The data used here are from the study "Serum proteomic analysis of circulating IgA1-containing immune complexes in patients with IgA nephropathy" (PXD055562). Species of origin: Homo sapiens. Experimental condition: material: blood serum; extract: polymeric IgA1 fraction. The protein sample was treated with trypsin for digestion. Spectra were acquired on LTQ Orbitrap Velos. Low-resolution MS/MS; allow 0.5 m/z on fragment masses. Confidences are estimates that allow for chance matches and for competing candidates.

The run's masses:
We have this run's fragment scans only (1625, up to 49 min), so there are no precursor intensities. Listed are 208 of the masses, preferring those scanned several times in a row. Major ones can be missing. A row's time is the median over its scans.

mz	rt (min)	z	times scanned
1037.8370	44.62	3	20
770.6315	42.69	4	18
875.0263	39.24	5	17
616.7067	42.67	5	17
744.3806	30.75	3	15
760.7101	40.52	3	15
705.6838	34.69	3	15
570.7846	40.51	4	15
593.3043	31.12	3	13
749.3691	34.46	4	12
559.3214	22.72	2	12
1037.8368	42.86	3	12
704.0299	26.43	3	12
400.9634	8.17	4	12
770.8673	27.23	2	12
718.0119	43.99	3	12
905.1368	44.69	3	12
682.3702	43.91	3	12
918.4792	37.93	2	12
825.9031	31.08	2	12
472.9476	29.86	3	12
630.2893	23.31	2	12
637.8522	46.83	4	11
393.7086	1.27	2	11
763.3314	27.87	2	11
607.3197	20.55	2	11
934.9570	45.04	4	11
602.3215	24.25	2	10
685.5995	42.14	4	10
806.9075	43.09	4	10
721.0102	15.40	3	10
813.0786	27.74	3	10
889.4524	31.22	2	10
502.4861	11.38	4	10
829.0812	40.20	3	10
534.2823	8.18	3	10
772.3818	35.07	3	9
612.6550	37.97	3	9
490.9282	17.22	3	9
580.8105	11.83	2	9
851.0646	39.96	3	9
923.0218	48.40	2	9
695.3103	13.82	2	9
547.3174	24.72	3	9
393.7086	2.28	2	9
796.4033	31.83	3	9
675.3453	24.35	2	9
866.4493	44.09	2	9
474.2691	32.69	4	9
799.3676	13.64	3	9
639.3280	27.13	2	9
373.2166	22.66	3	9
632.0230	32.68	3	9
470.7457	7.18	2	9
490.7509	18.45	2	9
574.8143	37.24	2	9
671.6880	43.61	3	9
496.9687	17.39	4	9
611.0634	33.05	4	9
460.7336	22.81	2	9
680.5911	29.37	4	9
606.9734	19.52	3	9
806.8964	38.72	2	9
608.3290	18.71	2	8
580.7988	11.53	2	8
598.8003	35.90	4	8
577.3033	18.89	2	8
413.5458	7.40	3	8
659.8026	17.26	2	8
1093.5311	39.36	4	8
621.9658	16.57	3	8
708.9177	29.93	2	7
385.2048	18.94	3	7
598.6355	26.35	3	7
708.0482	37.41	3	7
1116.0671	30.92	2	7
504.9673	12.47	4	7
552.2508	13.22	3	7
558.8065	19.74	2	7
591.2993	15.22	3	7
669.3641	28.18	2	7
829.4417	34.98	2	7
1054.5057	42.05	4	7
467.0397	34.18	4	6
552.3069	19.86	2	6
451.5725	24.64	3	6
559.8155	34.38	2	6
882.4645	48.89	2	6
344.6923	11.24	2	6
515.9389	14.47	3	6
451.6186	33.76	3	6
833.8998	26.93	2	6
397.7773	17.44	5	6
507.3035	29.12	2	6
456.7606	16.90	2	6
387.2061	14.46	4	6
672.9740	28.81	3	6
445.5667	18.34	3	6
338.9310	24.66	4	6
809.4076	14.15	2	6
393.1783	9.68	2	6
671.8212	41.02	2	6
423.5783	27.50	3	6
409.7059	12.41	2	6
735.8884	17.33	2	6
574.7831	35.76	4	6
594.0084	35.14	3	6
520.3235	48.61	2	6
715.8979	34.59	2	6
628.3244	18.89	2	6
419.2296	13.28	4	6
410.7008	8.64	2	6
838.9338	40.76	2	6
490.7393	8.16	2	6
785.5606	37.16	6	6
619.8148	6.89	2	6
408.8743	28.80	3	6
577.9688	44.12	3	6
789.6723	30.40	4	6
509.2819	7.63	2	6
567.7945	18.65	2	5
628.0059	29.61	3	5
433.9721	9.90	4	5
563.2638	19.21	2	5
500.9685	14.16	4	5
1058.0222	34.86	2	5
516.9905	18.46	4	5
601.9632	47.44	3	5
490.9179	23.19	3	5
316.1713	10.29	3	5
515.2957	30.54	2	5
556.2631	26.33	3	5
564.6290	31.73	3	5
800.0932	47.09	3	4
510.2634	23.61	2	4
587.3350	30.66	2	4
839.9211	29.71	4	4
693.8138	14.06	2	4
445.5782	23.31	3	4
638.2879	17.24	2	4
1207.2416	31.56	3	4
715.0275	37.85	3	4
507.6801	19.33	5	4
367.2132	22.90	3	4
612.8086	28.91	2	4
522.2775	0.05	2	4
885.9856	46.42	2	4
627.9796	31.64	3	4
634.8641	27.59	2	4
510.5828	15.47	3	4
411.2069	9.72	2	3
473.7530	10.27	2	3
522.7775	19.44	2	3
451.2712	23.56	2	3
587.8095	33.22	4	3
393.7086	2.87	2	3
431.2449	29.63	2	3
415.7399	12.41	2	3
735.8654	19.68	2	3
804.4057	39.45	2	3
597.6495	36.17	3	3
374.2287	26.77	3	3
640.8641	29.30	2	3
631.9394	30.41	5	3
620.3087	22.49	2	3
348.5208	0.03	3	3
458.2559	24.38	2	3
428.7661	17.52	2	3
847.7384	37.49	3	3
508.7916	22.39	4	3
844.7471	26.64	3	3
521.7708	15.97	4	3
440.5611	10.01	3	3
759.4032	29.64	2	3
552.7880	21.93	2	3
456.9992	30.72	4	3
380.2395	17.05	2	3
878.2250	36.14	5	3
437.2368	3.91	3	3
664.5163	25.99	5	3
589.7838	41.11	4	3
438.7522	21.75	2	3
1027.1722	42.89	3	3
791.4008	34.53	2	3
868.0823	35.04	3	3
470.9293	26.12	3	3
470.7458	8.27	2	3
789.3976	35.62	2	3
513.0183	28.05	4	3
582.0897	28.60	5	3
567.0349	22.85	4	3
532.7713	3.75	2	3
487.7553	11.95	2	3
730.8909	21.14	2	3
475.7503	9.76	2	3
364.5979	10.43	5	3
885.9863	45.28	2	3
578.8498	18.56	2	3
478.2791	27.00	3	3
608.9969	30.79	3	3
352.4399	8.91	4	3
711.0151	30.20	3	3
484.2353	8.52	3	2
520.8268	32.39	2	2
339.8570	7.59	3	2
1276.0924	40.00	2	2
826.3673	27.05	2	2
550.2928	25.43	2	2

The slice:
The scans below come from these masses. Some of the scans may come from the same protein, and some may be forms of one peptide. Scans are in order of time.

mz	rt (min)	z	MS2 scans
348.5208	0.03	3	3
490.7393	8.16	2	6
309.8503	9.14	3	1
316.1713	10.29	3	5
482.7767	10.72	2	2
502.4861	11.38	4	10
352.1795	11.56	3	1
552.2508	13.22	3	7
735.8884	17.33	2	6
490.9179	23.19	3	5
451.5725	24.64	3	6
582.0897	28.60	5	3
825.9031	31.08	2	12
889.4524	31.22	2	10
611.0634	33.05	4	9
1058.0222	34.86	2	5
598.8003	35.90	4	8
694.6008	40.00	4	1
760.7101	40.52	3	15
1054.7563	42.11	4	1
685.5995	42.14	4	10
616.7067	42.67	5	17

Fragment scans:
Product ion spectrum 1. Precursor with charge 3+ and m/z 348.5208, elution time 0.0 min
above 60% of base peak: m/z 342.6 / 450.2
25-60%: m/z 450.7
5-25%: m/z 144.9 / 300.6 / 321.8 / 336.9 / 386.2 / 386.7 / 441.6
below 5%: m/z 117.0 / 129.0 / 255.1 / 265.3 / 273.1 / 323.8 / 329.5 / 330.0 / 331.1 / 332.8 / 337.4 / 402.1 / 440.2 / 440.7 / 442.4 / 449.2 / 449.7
Likeliest peptide: GSQELPREK [0.99]
Fragment ions:
m/z 265.3: y4(2+)
m/z 321.8: y5(2+)
m/z 386.2: y6(2+)
m/z 450.2: y7(2+)
m/z 300.6: y7(3+)
m/z 144.9: b2
m/z 449.2: b8(2+)
m/z 117.0: a2
m/z 441.6: y7-18(2+) or y7-17(2+)
m/z 342.6: prec-18(3+)

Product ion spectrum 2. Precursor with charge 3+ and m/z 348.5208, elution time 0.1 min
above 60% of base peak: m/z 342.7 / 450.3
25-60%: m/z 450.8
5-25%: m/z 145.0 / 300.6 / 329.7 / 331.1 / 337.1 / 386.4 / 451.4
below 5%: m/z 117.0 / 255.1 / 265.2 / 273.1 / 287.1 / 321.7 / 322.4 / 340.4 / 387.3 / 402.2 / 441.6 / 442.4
The same precursor as scan 1 and at about the same time. Recurring here: that scan's b2, y5(2+), y6(2+), y7(2+) and y7(3+).
Likeliest peptide: GSQELPREK [0.99]
Fragment ions:
m/z 321.7: y5(2+)
m/z 386.4: y6(2+)
m/z 450.3: y7(2+)
m/z 300.6: y7(3+)
m/z 329.7: y8(3+)
m/z 145.0: b2
m/z 402.2: b4
m/z 117.0: a2
m/z 342.7: prec-18(3+)

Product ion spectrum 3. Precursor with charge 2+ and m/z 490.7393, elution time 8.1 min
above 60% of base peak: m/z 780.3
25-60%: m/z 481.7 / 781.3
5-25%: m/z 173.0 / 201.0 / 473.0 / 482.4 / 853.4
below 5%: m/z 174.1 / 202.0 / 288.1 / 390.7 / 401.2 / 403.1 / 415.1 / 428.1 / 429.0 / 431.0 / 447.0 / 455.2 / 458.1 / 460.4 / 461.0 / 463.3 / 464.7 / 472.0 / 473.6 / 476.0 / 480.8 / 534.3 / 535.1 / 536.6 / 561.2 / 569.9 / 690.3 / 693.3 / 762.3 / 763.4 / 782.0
Likeliest peptide: VTSMDQTAK [0.95]
Fragment ions:
m/z 693.3: y6
m/z 780.3: y7
m/z 390.7: y7(2+)
m/z 201.0: b2
m/z 173.0: a2
m/z 481.7: prec-18(2+)
m/z 781.3: y7+i

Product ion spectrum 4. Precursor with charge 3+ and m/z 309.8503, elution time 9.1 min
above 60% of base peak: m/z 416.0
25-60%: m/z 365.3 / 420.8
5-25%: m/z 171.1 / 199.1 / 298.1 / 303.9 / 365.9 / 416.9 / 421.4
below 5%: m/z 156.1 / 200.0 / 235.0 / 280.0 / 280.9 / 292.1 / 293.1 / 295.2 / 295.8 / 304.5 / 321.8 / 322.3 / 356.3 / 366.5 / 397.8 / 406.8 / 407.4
Likeliest peptide: PTSPLRTR [0.60]; or anything else [0.40]
Fragment ions:
m/z 321.8: y5(2+)
m/z 365.3: y6(2+)
m/z 416.0: y7(2+)
m/z 199.1: b2
m/z 406.8: y7-18(2+)
m/z 171.1: a2
m/z 303.9: prec-18(3+)

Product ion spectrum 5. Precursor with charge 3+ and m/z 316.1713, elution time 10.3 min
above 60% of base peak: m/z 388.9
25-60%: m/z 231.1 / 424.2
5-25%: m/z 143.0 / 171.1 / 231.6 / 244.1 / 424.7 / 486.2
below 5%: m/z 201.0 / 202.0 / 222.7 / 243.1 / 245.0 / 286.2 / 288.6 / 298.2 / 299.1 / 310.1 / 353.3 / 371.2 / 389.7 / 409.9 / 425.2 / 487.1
Likeliest peptide: unidentified

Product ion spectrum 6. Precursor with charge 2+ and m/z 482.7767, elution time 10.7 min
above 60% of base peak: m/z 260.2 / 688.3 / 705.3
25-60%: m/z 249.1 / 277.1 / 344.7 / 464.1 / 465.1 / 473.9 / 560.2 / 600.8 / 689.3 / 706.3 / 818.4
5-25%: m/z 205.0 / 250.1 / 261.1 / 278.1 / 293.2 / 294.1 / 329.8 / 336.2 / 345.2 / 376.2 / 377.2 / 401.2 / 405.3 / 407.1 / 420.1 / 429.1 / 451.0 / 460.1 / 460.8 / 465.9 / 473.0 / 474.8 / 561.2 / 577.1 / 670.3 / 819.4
Likeliest peptide: YLKGNELK [0.99]
Fragment ions:
m/z 260.2: y2
m/z 560.2: y5
m/z 688.3: y6
m/z 344.7: y6(2+)
m/z 277.1: b2
m/z 405.3: b3
m/z 705.3: b6
m/z 818.4: b7
m/z 670.3: y6-18
m/z 249.1: a2
m/z 377.2: a3
m/z 473.9: prec-18(2+)
m/z 561.2: y5+i
m/z 689.3: y6+i
m/z 706.3: b6+i
m/z 819.4: b7+i

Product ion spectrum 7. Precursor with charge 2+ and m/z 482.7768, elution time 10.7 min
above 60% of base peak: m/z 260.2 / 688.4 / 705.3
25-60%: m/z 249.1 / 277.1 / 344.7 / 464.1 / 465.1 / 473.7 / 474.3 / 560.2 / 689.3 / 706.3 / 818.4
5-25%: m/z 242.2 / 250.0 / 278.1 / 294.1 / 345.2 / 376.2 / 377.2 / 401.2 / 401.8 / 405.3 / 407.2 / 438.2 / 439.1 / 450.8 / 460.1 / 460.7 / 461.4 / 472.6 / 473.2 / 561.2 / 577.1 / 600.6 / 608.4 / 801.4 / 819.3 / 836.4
The same precursor as scan 6 and at about the same time. Shared peaks include scan 6's b2, b3, b6, b7, y2, y5, y6 and y6(2+).
Likeliest peptide: YLKGNELK [0.99]
Fragment ions:
m/z 260.2: y2
m/z 560.2: y5
m/z 688.4: y6
m/z 344.7: y6(2+)
m/z 401.2: y7(2+)
m/z 277.1: b2
m/z 405.3: b3
m/z 705.3: b6
m/z 818.4: b7
m/z 242.2: y2-18
m/z 249.1: a2
m/z 377.2: a3
m/z 801.4: y7 or b7-17
m/z 473.7: prec-18(2+)
m/z 561.2: y5+i
m/z 689.3: y6+i
m/z 706.3: b6+i
m/z 819.3: b7+i

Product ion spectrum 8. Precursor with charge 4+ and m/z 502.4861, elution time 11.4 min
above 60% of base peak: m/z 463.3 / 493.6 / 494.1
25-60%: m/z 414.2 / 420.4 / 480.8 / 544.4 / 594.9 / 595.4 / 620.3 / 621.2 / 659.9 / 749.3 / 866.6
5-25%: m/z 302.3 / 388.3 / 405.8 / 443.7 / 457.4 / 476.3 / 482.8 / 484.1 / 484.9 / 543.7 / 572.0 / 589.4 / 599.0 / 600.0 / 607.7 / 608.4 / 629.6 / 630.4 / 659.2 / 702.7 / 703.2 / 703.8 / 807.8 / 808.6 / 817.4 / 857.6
Likeliest peptide: SHKSYSCQVTHEGSTVEK [0.99]
Fragment ions:
m/z 476.3: y4
m/z 620.3: y6
m/z 749.3: y7
m/z 494.1: y9(2+)
m/z 543.7: y10(2+)
m/z 607.7: y11(2+)
m/z 405.8: y11(3+)
m/z 659.2: y12(2+)
m/z 703.2: y13(2+)
m/z 595.4: y16(3+)
m/z 302.3: b5(2+)
m/z 629.6: b11(2+)
m/z 420.4: b11(3+)
m/z 463.3: b12(3+)
m/z 866.6: b16(2+)
m/z 857.6: b16-18(2+)

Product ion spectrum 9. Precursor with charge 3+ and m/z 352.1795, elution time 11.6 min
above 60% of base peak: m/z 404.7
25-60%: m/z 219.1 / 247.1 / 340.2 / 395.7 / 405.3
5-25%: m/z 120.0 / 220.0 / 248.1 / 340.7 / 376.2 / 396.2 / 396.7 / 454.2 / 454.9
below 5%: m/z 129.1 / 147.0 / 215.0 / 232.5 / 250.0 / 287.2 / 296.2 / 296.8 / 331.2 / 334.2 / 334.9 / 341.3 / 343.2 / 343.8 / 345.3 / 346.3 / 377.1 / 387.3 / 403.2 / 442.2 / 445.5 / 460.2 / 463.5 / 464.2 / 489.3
Likeliest peptide: FVESKDVCK [0.99]
Fragment ions:
m/z 250.0: y2
m/z 464.2: y4
m/z 340.2: y6(2+)
m/z 404.7: y7(2+)
m/z 454.2: y8(2+)
m/z 247.1: b2
m/z 376.2: b3
m/z 296.2: b5(2+)
m/z 454.9: b8(2+)
m/z 129.1: y1-18
m/z 219.1: a2
m/z 377.1: b3+i

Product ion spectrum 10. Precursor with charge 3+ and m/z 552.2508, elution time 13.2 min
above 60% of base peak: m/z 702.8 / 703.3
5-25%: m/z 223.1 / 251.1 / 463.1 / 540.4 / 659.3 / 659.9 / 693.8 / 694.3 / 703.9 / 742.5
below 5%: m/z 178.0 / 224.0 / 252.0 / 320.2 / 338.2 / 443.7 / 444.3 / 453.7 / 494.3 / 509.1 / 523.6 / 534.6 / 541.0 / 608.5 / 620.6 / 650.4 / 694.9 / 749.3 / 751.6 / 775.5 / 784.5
Relative to scan 8, this peptide measures about 352.18 Da lighter. The peaks in common include scan 8's y9(2+), y12(2+) and y13(2+).
Likeliest peptide: SYSCQVTHEGSTVEK [0.99]
Fragment ions:
m/z 494.3: y9(2+)
m/z 659.3: y12(2+)
m/z 702.8: y13(2+)
m/z 784.5: y14(2+)
m/z 251.1: b2
m/z 693.8: y13-18(2+)
m/z 320.2: b3-18
m/z 223.1: a2

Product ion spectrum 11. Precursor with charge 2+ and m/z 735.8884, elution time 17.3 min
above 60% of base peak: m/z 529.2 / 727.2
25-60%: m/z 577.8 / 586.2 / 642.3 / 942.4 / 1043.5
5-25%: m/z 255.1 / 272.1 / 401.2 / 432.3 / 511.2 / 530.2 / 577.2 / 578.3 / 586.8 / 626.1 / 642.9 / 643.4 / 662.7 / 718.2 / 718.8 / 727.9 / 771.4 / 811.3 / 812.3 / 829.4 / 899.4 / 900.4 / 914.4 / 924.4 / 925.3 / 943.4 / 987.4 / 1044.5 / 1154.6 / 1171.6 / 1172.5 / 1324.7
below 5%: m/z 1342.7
Likeliest peptide: WLQGSQELPREK [0.99]
Fragment ions:
m/z 432.3: y3
m/z 529.2: y4
m/z 642.3: y5
m/z 771.4: y6
m/z 899.4: y7
m/z 1043.5: y9
m/z 1171.6: y10
m/z 586.2: y10(2+)
m/z 642.9: y11(2+)
m/z 829.4: b7
m/z 942.4: b8
m/z 1324.7: b11
m/z 511.2: y4-18
m/z 1154.6: y10-17
m/z 577.2: y10-18(2+)
m/z 811.3: b7-18
m/z 812.3: b7-17
m/z 924.4: b8-18
m/z 272.1: a2
m/z 914.4: a8
m/z 727.2: prec-18(2+)
m/z 530.2: y4+i
m/z 900.4: y7+i
m/z 925.3: b8-18+i
m/z 943.4: b8+i
m/z 1044.5: y9+i
m/z 1172.5: y10+i

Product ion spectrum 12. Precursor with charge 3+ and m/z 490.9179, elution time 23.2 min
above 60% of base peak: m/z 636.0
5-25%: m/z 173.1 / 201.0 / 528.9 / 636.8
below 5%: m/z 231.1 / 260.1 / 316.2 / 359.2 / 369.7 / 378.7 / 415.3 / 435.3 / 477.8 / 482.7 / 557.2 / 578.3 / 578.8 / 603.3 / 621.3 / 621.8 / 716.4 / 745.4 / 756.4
Likeliest peptide: SIDVACHPGYALPK [0.90]
Fragment ions:
m/z 745.4: y7
m/z 528.9: y10(2+)
m/z 578.3: y11(2+)
m/z 636.0: y12(2+)
m/z 201.0: b2
m/z 173.1: a2

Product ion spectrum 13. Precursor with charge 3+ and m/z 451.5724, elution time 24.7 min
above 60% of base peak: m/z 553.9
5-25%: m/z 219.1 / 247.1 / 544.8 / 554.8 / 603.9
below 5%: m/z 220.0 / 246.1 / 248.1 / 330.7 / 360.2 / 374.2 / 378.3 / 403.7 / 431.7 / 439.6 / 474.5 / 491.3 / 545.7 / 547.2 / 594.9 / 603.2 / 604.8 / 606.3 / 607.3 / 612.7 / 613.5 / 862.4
Likeliest peptide: FVYHLSDLCKK [0.99]
Fragment ions:
m/z 378.3: y3
m/z 246.1: y4(2+)
m/z 606.3: y5
m/z 553.9: y9(2+)
m/z 603.2: y10(2+)
m/z 247.1: b2
m/z 862.4: b7
m/z 431.7: b7(2+)
m/z 544.8: y9-18(2+)
m/z 219.1: a2

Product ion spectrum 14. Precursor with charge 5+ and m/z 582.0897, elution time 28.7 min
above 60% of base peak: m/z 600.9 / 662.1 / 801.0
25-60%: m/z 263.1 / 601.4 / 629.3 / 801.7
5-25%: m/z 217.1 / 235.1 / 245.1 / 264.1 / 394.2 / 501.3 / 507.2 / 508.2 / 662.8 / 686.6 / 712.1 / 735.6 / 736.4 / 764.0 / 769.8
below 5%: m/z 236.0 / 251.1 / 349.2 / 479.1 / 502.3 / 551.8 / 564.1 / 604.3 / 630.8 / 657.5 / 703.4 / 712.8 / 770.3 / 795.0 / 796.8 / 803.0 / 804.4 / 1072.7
Likeliest peptide: YVMLPVADQDQCIRHYEGSTVPEKK [0.90]
Fragment ions:
m/z 501.3: y4
m/z 251.1: y4(2+)
m/z 735.6: y19(3+)
m/z 801.0: y21(3+)
m/z 263.1: b2
m/z 394.2: b3
m/z 507.2: b4
m/z 604.3: b5
m/z 703.4: b6
m/z 769.8: b20(3+)
m/z 245.1: b2-18
m/z 235.1: a2
m/z 502.3: y4+i

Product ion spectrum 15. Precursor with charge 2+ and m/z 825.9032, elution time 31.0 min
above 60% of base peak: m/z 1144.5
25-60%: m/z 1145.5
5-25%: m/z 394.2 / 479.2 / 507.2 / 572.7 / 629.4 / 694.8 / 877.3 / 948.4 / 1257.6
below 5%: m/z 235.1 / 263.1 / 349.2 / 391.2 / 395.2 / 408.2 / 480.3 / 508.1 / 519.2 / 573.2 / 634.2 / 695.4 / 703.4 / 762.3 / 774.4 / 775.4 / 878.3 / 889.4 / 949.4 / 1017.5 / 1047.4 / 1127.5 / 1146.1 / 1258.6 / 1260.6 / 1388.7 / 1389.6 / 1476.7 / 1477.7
Against scan 14, this peptide measures about 1255.62 Da lighter. Shared peaks include scan 14's b2, b3, b4 and b6.
Likeliest peptide: YVMLPVADQDQCIR [0.99]
Fragment ions:
m/z 391.2: y3
m/z 519.2: y4
m/z 634.2: y5
m/z 762.3: y6
m/z 877.3: y7
m/z 948.4: y8
m/z 1144.5: y10
m/z 572.7: y10(2+)
m/z 1257.6: y11
m/z 629.4: y11(2+)
m/z 1388.7: y12
m/z 694.8: y12(2+)
m/z 263.1: b2
m/z 394.2: b3
m/z 507.2: b4
m/z 703.4: b6
m/z 774.4: b7
m/z 889.4: b8
m/z 1017.5: b9
m/z 1260.6: b11
m/z 1476.7: b13
m/z 1127.5: y10-17
m/z 235.1: a2
m/z 479.2: a4
m/z 395.2: b3+i
m/z 508.1: b4+i
m/z 775.4: b7+i
m/z 878.3: y7+i
m/z 949.4: y8+i
m/z 1145.5: y10+i
m/z 1258.6: y11+i
m/z 1477.7: b13+i

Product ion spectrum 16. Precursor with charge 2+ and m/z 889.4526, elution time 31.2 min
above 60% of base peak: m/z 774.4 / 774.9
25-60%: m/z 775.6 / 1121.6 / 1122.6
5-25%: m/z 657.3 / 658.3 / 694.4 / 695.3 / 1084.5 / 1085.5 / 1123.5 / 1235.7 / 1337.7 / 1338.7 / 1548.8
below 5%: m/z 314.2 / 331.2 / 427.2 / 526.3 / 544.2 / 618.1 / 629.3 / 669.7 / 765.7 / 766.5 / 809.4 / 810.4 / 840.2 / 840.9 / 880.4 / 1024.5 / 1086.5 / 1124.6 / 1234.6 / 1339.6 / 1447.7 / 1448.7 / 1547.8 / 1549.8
Likeliest peptide: VMPICLPSKDYAEVGR [0.99]
Fragment ions:
m/z 331.2: y3
m/z 694.4: y6
m/z 809.4: y7
m/z 1024.5: y9
m/z 1121.6: y10
m/z 1234.6: y11
m/z 618.1: y11(2+)
m/z 1337.7: y12
m/z 1547.8: y14
m/z 774.4: y14(2+)
m/z 544.2: b5
m/z 657.3: b6
m/z 1084.5: b10
m/z 1447.7: b13
m/z 314.2: y3-17
m/z 526.3: b5-18
m/z 629.3: a6
m/z 880.4: prec-18(2+)
m/z 695.3: y6+i
m/z 810.4: y7+i
m/z 1085.5: b10+i
m/z 1122.6: y10+i
m/z 1338.7: y12+i
m/z 1448.7: b13+i

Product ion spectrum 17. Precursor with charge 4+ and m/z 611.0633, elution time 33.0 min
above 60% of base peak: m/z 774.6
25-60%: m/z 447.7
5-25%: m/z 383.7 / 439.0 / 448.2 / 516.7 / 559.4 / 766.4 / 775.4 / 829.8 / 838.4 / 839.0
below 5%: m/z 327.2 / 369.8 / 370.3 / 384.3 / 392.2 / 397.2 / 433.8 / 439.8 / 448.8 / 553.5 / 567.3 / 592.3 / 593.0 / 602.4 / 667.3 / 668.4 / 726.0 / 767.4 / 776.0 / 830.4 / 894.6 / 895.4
Likeliest peptide: TPKSPVGVQPILNEHTFCAGMSK [0.90]
Fragment ions:
m/z 726.0: y13(2+)
m/z 774.6: y14(2+)
m/z 516.7: y14(3+)
m/z 838.4: y15(2+)
m/z 667.3: b7
m/z 766.4: b8
m/z 383.7: b8(2+)
m/z 894.6: b9
m/z 447.7: b9(2+)
m/z 668.4: b7+i
m/z 767.4: b8+i
m/z 895.4: b9+i

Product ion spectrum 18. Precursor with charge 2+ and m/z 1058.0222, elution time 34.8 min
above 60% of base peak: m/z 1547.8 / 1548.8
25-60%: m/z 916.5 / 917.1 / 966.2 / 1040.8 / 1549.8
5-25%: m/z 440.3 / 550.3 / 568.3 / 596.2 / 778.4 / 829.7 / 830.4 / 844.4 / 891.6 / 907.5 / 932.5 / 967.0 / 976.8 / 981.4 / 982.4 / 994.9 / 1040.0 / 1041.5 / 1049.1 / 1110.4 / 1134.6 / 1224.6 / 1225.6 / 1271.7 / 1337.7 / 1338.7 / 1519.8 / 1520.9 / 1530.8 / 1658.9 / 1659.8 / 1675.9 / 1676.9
Likeliest peptide: SPVGVQPILNEHTFCAGMSK [0.99]
Fragment ions:
m/z 596.2: y6
m/z 844.4: y8
m/z 981.4: y9
m/z 1110.4: y10
m/z 1224.6: y11
m/z 1337.7: y12
m/z 1547.8: y14
m/z 916.5: y17(2+)
m/z 966.2: y18(2+)
m/z 440.3: b5
m/z 568.3: b6
m/z 778.4: b8
m/z 891.6: b9
m/z 1134.6: b11
m/z 1271.7: b12
m/z 1519.8: b14
m/z 1530.8: y14-17
m/z 1658.9: y15-17
m/z 829.7: y15-18(2+)
m/z 907.5: y17-18(2+)
m/z 550.3: b6-18
m/z 932.5: b18-18(2+)
m/z 1675.9: y15 or b16-18
m/z 1049.1: prec-18(2+)
m/z 1225.6: y11+i
m/z 1338.7: y12+i
m/z 1520.9: b14+i
m/z 1548.8: y14+i
m/z 1659.8: y15-17+i

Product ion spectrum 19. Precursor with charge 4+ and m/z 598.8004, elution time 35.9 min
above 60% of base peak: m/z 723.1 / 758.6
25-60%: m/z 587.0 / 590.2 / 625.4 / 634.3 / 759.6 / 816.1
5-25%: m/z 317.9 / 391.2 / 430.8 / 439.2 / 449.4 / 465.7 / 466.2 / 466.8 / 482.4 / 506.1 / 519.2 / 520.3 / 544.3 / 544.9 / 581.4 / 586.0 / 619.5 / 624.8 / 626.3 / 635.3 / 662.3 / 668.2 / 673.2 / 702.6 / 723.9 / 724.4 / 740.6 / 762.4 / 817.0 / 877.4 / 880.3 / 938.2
Relative to scan 15, the neutral mass is about 741.38 Da heavier. The peaks in common include that scan's y3, y4, y5, y6 and y7.
Likeliest peptide: FTDHLKYVMLPVADQDQCIR [0.90]
Fragment ions:
m/z 391.2: y3
m/z 519.2: y4
m/z 634.3: y5
m/z 317.9: y5(2+)
m/z 762.4: y6
m/z 877.4: y7
m/z 439.2: y7(2+)
m/z 624.8: b10(2+)
m/z 673.2: b11(2+)
m/z 449.4: b11(3+)
m/z 723.1: b12(2+)
m/z 482.4: b12(3+)
m/z 758.6: b13(2+)
m/z 506.1: b13(3+)
m/z 816.1: b14(2+)
m/z 880.3: b15(2+)
m/z 587.0: b15(3+)
m/z 668.2: b17(3+)
m/z 702.6: b18(3+)
m/z 724.4: b6-18
m/z 520.3: y4+i
m/z 635.3: y5+i

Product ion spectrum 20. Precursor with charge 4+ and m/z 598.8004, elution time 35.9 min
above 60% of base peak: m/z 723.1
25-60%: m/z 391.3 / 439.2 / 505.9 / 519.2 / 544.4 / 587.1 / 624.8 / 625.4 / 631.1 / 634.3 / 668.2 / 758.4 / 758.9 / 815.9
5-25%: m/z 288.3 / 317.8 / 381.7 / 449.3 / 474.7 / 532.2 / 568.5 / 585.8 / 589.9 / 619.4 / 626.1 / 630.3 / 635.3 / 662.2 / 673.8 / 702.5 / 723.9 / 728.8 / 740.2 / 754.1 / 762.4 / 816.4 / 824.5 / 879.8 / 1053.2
The same precursor as scan 19 and at about the same time. Shared peaks include that scan's b17(3+), b18(3+), y3, y4, y5, y5(2+), y6 and y7(2+).
Likeliest peptide: FTDHLKYVMLPVADQDQCIR [0.99]
Fragment ions:
m/z 288.3: y2
m/z 391.3: y3
m/z 519.2: y4
m/z 634.3: y5
m/z 317.8: y5(2+)
m/z 762.4: y6
m/z 381.7: y6(2+)
m/z 439.2: y7(2+)
m/z 474.7: y8(2+)
m/z 568.5: b9(2+)
m/z 624.8: b10(2+)
m/z 673.8: b11(2+)
m/z 449.3: b11(3+)
m/z 723.1: b12(2+)
m/z 758.4: b13(2+)
m/z 505.9: b13(3+)
m/z 815.9: b14(2+)
m/z 544.4: b14(3+)
m/z 879.8: b15(2+)
m/z 587.1: b15(3+)
m/z 668.2: b17(3+)
m/z 1053.2: b18(2+)
m/z 702.5: b18(3+)
m/z 740.2: b19(3+)
m/z 635.3: y5+i

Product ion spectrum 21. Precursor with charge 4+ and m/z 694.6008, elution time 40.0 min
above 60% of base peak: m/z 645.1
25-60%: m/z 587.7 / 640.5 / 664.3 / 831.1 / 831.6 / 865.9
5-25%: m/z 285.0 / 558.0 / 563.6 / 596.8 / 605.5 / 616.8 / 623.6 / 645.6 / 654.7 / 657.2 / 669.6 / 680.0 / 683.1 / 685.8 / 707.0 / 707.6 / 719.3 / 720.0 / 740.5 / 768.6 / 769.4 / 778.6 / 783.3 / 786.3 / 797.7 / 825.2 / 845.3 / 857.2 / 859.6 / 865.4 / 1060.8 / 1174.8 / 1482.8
Likeliest peptide: TIDRLAGKPTHVNVSVVMAEVDGTCY [0.90]
Fragment ions:
m/z 285.0: y2
m/z 657.2: y6
m/z 786.3: y7
m/z 857.2: y8
m/z 645.1: b12(2+)
m/z 845.3: b16(2+)
m/z 596.8: b17(3+)
m/z 640.5: b18(3+)
m/z 664.3: b19(3+)
m/z 740.5: b21(3+)
m/z 778.6: b22(3+)
m/z 797.7: b23(3+)
m/z 865.9: b25(3+)
m/z 558.0: y5 or b16-18(3+)

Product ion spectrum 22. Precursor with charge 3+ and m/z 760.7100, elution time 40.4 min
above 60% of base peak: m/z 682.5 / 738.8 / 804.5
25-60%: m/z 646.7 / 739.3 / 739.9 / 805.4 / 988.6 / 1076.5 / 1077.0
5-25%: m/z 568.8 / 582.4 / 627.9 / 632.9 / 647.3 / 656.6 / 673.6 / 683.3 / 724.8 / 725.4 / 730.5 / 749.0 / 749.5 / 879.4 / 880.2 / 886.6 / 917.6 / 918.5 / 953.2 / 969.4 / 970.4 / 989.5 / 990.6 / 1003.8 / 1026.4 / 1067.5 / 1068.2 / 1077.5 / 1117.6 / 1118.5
Likeliest peptide: KGDTFSCMVGHEALPLAFTQK [0.99]
Fragment ions:
m/z 804.5: y7
m/z 917.6: y8
m/z 988.6: y9
m/z 1117.6: y10
m/z 627.9: y11(2+)
m/z 656.6: y12(2+)
m/z 1077.0: y20(2+)
m/z 739.3: b7
m/z 969.4: b9
m/z 1026.4: b10
m/z 582.4: b11(2+)
m/z 646.7: b12(2+)
m/z 682.5: b13(2+)
m/z 738.8: b14(2+)
m/z 879.4: b17(2+)
m/z 953.2: b18(2+)
m/z 1003.8: b19(2+)
m/z 805.4: y7+i
m/z 918.5: y8+i
m/z 970.4: b9+i
m/z 989.5: y9+i
m/z 1118.5: y10+i

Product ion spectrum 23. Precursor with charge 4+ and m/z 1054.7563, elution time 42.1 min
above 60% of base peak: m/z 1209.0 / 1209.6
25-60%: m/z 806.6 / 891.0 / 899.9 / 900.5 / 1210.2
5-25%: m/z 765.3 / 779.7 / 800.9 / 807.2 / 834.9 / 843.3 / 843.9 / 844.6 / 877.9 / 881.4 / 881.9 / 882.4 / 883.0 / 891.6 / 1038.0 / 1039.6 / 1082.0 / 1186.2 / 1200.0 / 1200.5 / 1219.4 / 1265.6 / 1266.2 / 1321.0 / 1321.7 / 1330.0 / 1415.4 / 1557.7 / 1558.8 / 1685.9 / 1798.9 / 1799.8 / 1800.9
Likeliest peptide: VTWWSWGWSPGLNALFPSNRDFEGPRGHGGGLASPWHP [0.60]; or TPFVTHPGYDTGNGIQLPGTSGQQPSVGQQMIFEEHGFR as its M+1 isotope [0.15]; or anything else [0.25]
The evidence is split between these peptides.
Fragment ions, taking the likeliest candidate:
m/z 806.6: y16(2+)
m/z 1330.0: y25(2+)
m/z 1685.9: y32(2+)
m/z 1557.7: b13
m/z 1558.8: b13+i

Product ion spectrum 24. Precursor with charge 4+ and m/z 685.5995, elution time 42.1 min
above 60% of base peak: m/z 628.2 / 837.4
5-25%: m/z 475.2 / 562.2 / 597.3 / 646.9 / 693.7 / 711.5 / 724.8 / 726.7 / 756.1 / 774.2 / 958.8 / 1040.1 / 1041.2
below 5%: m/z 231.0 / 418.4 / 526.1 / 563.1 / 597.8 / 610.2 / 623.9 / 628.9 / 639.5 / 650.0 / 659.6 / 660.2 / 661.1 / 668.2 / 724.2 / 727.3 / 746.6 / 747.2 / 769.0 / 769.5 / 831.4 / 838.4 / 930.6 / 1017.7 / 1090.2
Likeliest peptide: VMPICLPSKDYAEVGRVGYVSGWGR [0.90]
Fragment ions:
m/z 475.2: y4
m/z 562.2: y5
m/z 661.1: y6
m/z 597.3: y11(2+)
m/z 646.9: y12(2+)
m/z 711.5: y13(2+)
m/z 837.4: y23(3+)
m/z 231.0: b2
m/z 724.2: b13(2+)
m/z 774.2: b14(2+)
m/z 1040.1: b19(2+)
m/z 756.1: b21(3+)
m/z 526.1: b5-18
m/z 726.7: b20(3+) or y20-18(3+)
m/z 563.1: y5+i

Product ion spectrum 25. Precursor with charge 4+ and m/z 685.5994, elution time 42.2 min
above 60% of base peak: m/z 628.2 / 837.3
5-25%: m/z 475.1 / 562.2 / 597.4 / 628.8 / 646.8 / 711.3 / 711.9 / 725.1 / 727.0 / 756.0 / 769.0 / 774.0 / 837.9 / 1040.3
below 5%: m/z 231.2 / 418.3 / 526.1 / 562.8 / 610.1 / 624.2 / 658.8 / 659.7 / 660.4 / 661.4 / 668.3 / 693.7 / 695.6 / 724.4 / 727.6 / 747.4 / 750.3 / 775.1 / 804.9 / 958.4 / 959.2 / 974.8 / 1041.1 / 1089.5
Same precursor as scan 24 and at about the same time. The peaks in common include that scan's b14(2+), b19(2+), y4, y5, y11(2+), y12(2+), y13(2+) and y23(3+).
Likeliest peptide: VMPICLPSKDYAEVGRVGYVSGWGR [0.90]
Fragment ions:
m/z 418.3: y3
m/z 475.1: y4
m/z 562.2: y5
m/z 597.4: y11(2+)
m/z 646.8: y12(2+)
m/z 711.3: y13(2+)
m/z 837.3: y23(3+)
m/z 231.2: b2
m/z 724.4: b13(2+)
m/z 774.0: b14(2+)
m/z 958.4: b18(2+)
m/z 1040.3: b19(2+)

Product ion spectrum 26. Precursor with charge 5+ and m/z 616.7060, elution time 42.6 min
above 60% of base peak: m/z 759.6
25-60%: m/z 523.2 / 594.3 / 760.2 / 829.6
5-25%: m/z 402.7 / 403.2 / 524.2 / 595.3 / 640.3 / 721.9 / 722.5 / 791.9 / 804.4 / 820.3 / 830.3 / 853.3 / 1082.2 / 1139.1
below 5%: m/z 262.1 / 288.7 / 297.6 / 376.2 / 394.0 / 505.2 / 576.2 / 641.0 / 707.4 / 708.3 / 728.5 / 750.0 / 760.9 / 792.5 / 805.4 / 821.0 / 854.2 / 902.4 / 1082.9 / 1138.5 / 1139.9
Compared with scan 22, this peptide measures about 799.39 Da heavier. Shared peaks include that scan's y7. Moved by the same mass, divided by the ion's charge: that scan's b13(2+) to 1082.2 (b20(2+) here), b14(2+) to 1138.5 (b21(2+) here).
Likeliest peptide: VAAEDWKKGDTFSCMVGHEALPLAFTQK [0.90]
Fragment ions:
m/z 376.2: y3
m/z 523.2: y4
m/z 262.1: y4(2+)
m/z 594.3: y5
m/z 297.6: y5(2+)
m/z 707.4: y6
m/z 804.4: y7
m/z 402.7: y7(2+)
m/z 1082.2: b20(2+)
m/z 721.9: b20(3+)
m/z 1138.5: b21(2+)
m/z 759.6: b21(3+)
m/z 791.9: b22(3+)
m/z 829.6: b23(3+)
m/z 853.3: b24(3+)
m/z 505.2: y4-18
m/z 576.2: y5-18
m/z 524.2: y4+i
m/z 595.3: y5+i
m/z 708.3: y6+i
m/z 805.4: y7+i

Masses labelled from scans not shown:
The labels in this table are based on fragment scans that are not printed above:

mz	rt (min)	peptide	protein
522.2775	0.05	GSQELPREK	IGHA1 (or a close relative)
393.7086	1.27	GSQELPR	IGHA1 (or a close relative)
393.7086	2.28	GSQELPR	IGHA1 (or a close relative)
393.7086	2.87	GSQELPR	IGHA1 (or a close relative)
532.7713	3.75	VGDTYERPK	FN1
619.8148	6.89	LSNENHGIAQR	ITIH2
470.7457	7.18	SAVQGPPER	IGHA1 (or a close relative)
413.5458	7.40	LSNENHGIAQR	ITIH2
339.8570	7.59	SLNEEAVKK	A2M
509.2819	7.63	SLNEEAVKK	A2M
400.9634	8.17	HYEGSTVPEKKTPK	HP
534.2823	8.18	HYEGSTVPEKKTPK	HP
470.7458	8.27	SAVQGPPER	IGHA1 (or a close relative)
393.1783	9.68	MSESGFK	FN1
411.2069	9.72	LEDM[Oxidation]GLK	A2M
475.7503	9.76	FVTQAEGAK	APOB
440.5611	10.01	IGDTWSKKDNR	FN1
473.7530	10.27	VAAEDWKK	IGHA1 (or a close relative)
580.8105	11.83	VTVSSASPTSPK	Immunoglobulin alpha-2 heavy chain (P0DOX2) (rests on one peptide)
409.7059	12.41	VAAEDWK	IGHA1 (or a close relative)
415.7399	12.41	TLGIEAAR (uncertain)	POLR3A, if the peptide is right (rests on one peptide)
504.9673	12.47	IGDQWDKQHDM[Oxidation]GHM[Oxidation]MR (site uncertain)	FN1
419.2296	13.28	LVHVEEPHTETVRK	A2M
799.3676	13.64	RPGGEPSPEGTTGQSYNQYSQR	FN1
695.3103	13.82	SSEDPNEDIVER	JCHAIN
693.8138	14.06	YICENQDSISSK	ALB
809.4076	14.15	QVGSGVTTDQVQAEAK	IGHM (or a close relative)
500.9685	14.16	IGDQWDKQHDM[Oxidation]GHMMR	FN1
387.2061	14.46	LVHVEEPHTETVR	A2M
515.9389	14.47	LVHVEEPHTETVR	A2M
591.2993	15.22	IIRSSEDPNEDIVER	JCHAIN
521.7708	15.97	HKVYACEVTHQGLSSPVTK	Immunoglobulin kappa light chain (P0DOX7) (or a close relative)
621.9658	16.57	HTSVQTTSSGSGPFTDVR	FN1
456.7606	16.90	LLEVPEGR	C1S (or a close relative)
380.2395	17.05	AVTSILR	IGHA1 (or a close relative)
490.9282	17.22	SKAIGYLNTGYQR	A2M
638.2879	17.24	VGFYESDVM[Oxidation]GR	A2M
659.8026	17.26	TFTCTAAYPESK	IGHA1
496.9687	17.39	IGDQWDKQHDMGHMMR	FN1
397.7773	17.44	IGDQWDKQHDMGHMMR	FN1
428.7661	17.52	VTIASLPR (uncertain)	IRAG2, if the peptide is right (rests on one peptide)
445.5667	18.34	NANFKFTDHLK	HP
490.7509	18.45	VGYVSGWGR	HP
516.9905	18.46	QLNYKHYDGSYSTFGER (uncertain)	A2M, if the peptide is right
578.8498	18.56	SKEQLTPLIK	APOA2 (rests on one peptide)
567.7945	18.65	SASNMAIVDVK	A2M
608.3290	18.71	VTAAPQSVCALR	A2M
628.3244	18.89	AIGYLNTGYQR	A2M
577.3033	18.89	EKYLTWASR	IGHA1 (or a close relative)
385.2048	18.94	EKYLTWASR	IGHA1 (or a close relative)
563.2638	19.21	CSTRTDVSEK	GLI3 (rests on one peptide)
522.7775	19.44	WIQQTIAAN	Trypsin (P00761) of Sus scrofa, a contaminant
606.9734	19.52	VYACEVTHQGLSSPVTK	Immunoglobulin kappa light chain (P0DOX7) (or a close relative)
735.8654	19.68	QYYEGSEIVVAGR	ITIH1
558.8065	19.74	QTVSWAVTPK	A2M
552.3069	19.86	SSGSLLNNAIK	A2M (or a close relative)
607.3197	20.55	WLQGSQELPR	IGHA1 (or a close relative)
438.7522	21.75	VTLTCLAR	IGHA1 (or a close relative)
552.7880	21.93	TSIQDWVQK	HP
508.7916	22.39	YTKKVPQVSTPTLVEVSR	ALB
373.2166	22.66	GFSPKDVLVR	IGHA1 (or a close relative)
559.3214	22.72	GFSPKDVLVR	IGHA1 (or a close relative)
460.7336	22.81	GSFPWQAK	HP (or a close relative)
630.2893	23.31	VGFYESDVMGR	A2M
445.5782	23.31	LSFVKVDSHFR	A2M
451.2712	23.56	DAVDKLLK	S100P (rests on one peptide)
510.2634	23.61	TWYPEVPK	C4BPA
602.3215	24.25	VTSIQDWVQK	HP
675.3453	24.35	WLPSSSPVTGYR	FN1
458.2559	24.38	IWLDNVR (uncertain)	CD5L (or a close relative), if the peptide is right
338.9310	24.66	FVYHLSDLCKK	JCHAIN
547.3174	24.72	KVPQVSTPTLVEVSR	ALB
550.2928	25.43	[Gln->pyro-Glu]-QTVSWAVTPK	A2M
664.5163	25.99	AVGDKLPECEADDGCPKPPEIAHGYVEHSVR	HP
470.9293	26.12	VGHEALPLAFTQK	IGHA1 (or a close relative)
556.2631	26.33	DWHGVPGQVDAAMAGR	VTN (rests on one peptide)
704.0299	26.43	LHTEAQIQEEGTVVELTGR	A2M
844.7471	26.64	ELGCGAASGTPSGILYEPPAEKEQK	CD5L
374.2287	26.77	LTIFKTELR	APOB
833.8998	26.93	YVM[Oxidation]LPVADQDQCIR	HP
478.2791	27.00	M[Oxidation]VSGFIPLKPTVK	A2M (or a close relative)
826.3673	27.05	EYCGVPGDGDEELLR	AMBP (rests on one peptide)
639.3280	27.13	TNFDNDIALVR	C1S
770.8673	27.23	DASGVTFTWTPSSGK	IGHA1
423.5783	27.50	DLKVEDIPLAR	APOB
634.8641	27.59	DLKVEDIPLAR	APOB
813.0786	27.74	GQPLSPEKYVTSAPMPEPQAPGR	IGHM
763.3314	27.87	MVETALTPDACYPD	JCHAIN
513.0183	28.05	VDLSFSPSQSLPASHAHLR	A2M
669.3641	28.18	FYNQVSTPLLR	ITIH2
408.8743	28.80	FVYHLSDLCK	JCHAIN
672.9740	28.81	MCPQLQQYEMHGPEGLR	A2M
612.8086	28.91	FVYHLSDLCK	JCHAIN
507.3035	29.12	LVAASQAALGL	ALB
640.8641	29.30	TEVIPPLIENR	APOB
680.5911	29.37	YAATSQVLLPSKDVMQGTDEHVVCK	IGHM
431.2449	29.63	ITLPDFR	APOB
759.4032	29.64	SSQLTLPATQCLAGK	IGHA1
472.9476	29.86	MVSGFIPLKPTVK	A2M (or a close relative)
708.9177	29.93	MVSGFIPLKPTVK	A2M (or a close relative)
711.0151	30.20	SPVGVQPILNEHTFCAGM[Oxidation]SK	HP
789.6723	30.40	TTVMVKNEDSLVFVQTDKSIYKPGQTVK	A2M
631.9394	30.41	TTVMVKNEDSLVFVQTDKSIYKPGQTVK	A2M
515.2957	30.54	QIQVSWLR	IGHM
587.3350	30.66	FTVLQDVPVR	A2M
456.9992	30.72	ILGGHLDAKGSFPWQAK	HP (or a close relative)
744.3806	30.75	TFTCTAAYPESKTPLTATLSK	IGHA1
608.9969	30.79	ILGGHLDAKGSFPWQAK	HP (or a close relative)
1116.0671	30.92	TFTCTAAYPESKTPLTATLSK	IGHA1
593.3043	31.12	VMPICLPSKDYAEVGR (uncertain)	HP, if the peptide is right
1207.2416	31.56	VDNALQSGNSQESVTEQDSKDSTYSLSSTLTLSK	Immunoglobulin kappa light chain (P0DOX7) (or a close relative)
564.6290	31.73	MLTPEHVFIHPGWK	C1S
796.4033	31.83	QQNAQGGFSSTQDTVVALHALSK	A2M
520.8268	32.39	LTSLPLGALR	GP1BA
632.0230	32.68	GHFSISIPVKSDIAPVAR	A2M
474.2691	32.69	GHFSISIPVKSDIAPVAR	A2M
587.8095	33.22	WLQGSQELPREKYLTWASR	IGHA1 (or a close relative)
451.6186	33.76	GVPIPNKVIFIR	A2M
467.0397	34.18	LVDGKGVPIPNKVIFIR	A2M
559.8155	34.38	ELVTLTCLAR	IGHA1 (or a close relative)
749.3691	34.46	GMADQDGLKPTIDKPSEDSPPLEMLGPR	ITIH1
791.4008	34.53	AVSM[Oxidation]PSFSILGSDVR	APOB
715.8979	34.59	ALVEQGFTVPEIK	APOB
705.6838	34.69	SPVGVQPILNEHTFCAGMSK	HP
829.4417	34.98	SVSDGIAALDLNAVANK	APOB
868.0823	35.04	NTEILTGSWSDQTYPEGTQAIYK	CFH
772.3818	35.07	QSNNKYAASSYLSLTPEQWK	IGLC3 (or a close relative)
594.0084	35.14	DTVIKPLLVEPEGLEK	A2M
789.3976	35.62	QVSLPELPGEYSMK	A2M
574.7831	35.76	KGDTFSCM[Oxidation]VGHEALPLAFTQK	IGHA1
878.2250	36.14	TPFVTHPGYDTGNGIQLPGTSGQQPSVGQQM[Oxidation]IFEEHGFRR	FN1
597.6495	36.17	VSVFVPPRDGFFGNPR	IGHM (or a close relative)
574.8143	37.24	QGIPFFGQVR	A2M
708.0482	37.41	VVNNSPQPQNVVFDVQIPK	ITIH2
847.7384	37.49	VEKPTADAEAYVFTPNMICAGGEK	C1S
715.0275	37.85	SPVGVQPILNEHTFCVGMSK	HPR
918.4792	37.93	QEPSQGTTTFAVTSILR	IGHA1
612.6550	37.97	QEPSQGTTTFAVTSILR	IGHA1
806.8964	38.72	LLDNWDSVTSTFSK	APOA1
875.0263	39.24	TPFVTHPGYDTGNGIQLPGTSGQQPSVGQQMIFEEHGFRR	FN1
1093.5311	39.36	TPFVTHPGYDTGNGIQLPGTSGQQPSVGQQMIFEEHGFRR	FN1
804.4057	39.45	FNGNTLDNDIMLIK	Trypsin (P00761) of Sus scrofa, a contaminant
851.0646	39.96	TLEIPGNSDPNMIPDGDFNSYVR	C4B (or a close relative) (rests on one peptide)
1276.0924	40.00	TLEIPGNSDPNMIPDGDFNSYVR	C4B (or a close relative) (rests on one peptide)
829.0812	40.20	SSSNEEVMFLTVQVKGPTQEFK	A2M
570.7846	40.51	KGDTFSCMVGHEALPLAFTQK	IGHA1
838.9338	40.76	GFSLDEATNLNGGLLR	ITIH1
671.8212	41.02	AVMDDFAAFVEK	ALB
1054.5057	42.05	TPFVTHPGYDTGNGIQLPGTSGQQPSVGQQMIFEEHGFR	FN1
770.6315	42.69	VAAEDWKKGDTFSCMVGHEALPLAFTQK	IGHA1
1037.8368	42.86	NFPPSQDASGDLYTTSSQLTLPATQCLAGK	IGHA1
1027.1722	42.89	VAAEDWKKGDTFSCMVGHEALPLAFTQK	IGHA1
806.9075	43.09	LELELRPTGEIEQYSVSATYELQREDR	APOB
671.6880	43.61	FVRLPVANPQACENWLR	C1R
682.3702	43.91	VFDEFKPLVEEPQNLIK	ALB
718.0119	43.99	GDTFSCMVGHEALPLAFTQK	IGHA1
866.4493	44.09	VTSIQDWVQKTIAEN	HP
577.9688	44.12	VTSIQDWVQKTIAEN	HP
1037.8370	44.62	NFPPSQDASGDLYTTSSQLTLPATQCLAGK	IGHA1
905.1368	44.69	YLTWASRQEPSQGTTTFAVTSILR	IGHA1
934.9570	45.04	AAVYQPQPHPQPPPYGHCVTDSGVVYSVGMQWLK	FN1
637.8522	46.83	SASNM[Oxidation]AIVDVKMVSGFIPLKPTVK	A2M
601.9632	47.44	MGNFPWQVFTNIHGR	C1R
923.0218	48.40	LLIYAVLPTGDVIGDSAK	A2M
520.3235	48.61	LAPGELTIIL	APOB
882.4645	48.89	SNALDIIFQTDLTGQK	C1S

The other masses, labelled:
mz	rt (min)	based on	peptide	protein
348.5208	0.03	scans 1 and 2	GSQELPREK	IGHA1 (or a close relative)
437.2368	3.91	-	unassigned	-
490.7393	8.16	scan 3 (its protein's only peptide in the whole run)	VTSMDQTAK	TEAD1 (rests on one peptide)
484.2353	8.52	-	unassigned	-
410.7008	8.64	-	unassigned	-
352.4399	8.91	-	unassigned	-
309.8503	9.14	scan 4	PTSPLRTR (uncertain)	JCHAIN, if the peptide is right
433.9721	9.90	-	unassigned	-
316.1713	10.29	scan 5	unassigned	-
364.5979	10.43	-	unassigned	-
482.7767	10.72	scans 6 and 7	YLKGNELK	GP1BA
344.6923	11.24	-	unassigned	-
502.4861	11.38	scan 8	SHKSYSCQVTHEGSTVEK	IGLC3
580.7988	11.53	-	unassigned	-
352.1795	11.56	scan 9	FVESKDVCK	ALB
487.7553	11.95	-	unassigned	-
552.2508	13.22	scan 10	SYSCQVTHEGSTVEK	IGLC3 (or a close relative)
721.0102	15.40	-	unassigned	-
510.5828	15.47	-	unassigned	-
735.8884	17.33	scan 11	WLQGSQELPREK	IGHA1 (or a close relative)
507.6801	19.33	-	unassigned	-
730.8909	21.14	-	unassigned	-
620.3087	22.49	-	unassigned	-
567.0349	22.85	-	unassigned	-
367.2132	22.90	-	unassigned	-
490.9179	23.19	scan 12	SIDVACHPGYALPK	CFH
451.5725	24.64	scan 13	FVYHLSDLCKK	JCHAIN
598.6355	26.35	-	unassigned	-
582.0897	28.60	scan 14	YVMLPVADQDQCIRHYEGSTVPEKK	HP
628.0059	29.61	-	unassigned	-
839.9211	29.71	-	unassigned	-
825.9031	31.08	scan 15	YVMLPVADQDQCIR	HP
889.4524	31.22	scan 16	VMPICLPSKDYAEVGR	HP
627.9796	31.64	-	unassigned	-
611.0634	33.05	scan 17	TPKSPVGVQPILNEHTFCAGMSK	HP
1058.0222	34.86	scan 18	SPVGVQPILNEHTFCAGMSK	HP
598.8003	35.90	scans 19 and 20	FTDHLKYVMLPVADQDQCIR	HP
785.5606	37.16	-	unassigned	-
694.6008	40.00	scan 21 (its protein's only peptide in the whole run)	TIDRLAGKPTHVNVSVVMAEVDGTCY	IGHA1 (rests on one peptide)
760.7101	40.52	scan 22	KGDTFSCMVGHEALPLAFTQK	IGHA1
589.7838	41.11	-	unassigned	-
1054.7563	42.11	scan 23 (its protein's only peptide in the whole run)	VTWWSWGWSPGLNALFPSNRDFEGPRGHGGGLASPWHP (uncertain)	PIDD1, if the peptide is right (rests on one peptide)
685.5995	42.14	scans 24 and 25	VMPICLPSKDYAEVGRVGYVSGWGR	HP
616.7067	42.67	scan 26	VAAEDWKKGDTFSCMVGHEALPLAFTQK	IGHA1
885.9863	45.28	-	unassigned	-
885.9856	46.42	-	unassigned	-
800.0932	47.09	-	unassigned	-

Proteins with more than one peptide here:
- Scans 1, 2, 11, 22 and 26: 4 peptides of Immunoglobulin heavy constant alpha 1 (IGHA1, P01876). These scans cover residues 264-275 and 300-327 of its 398 residues. 2 of the peptides could also come from a close relative.
- Scans 8 and 10: 2 peptides of Immunoglobulin lambda constant 3 (IGLC3, P0DOY3). These scans cover residues 81-98 of its 106 residues. 1 of the peptides could also come from a close relative.
- Scans 14, 15, 16, 17, 18, 19, 20, 24 and 25: 7 peptides of Haptoglobin (HP, P00738). These scans cover residues 262-286 and 292-345 of its 406 residues.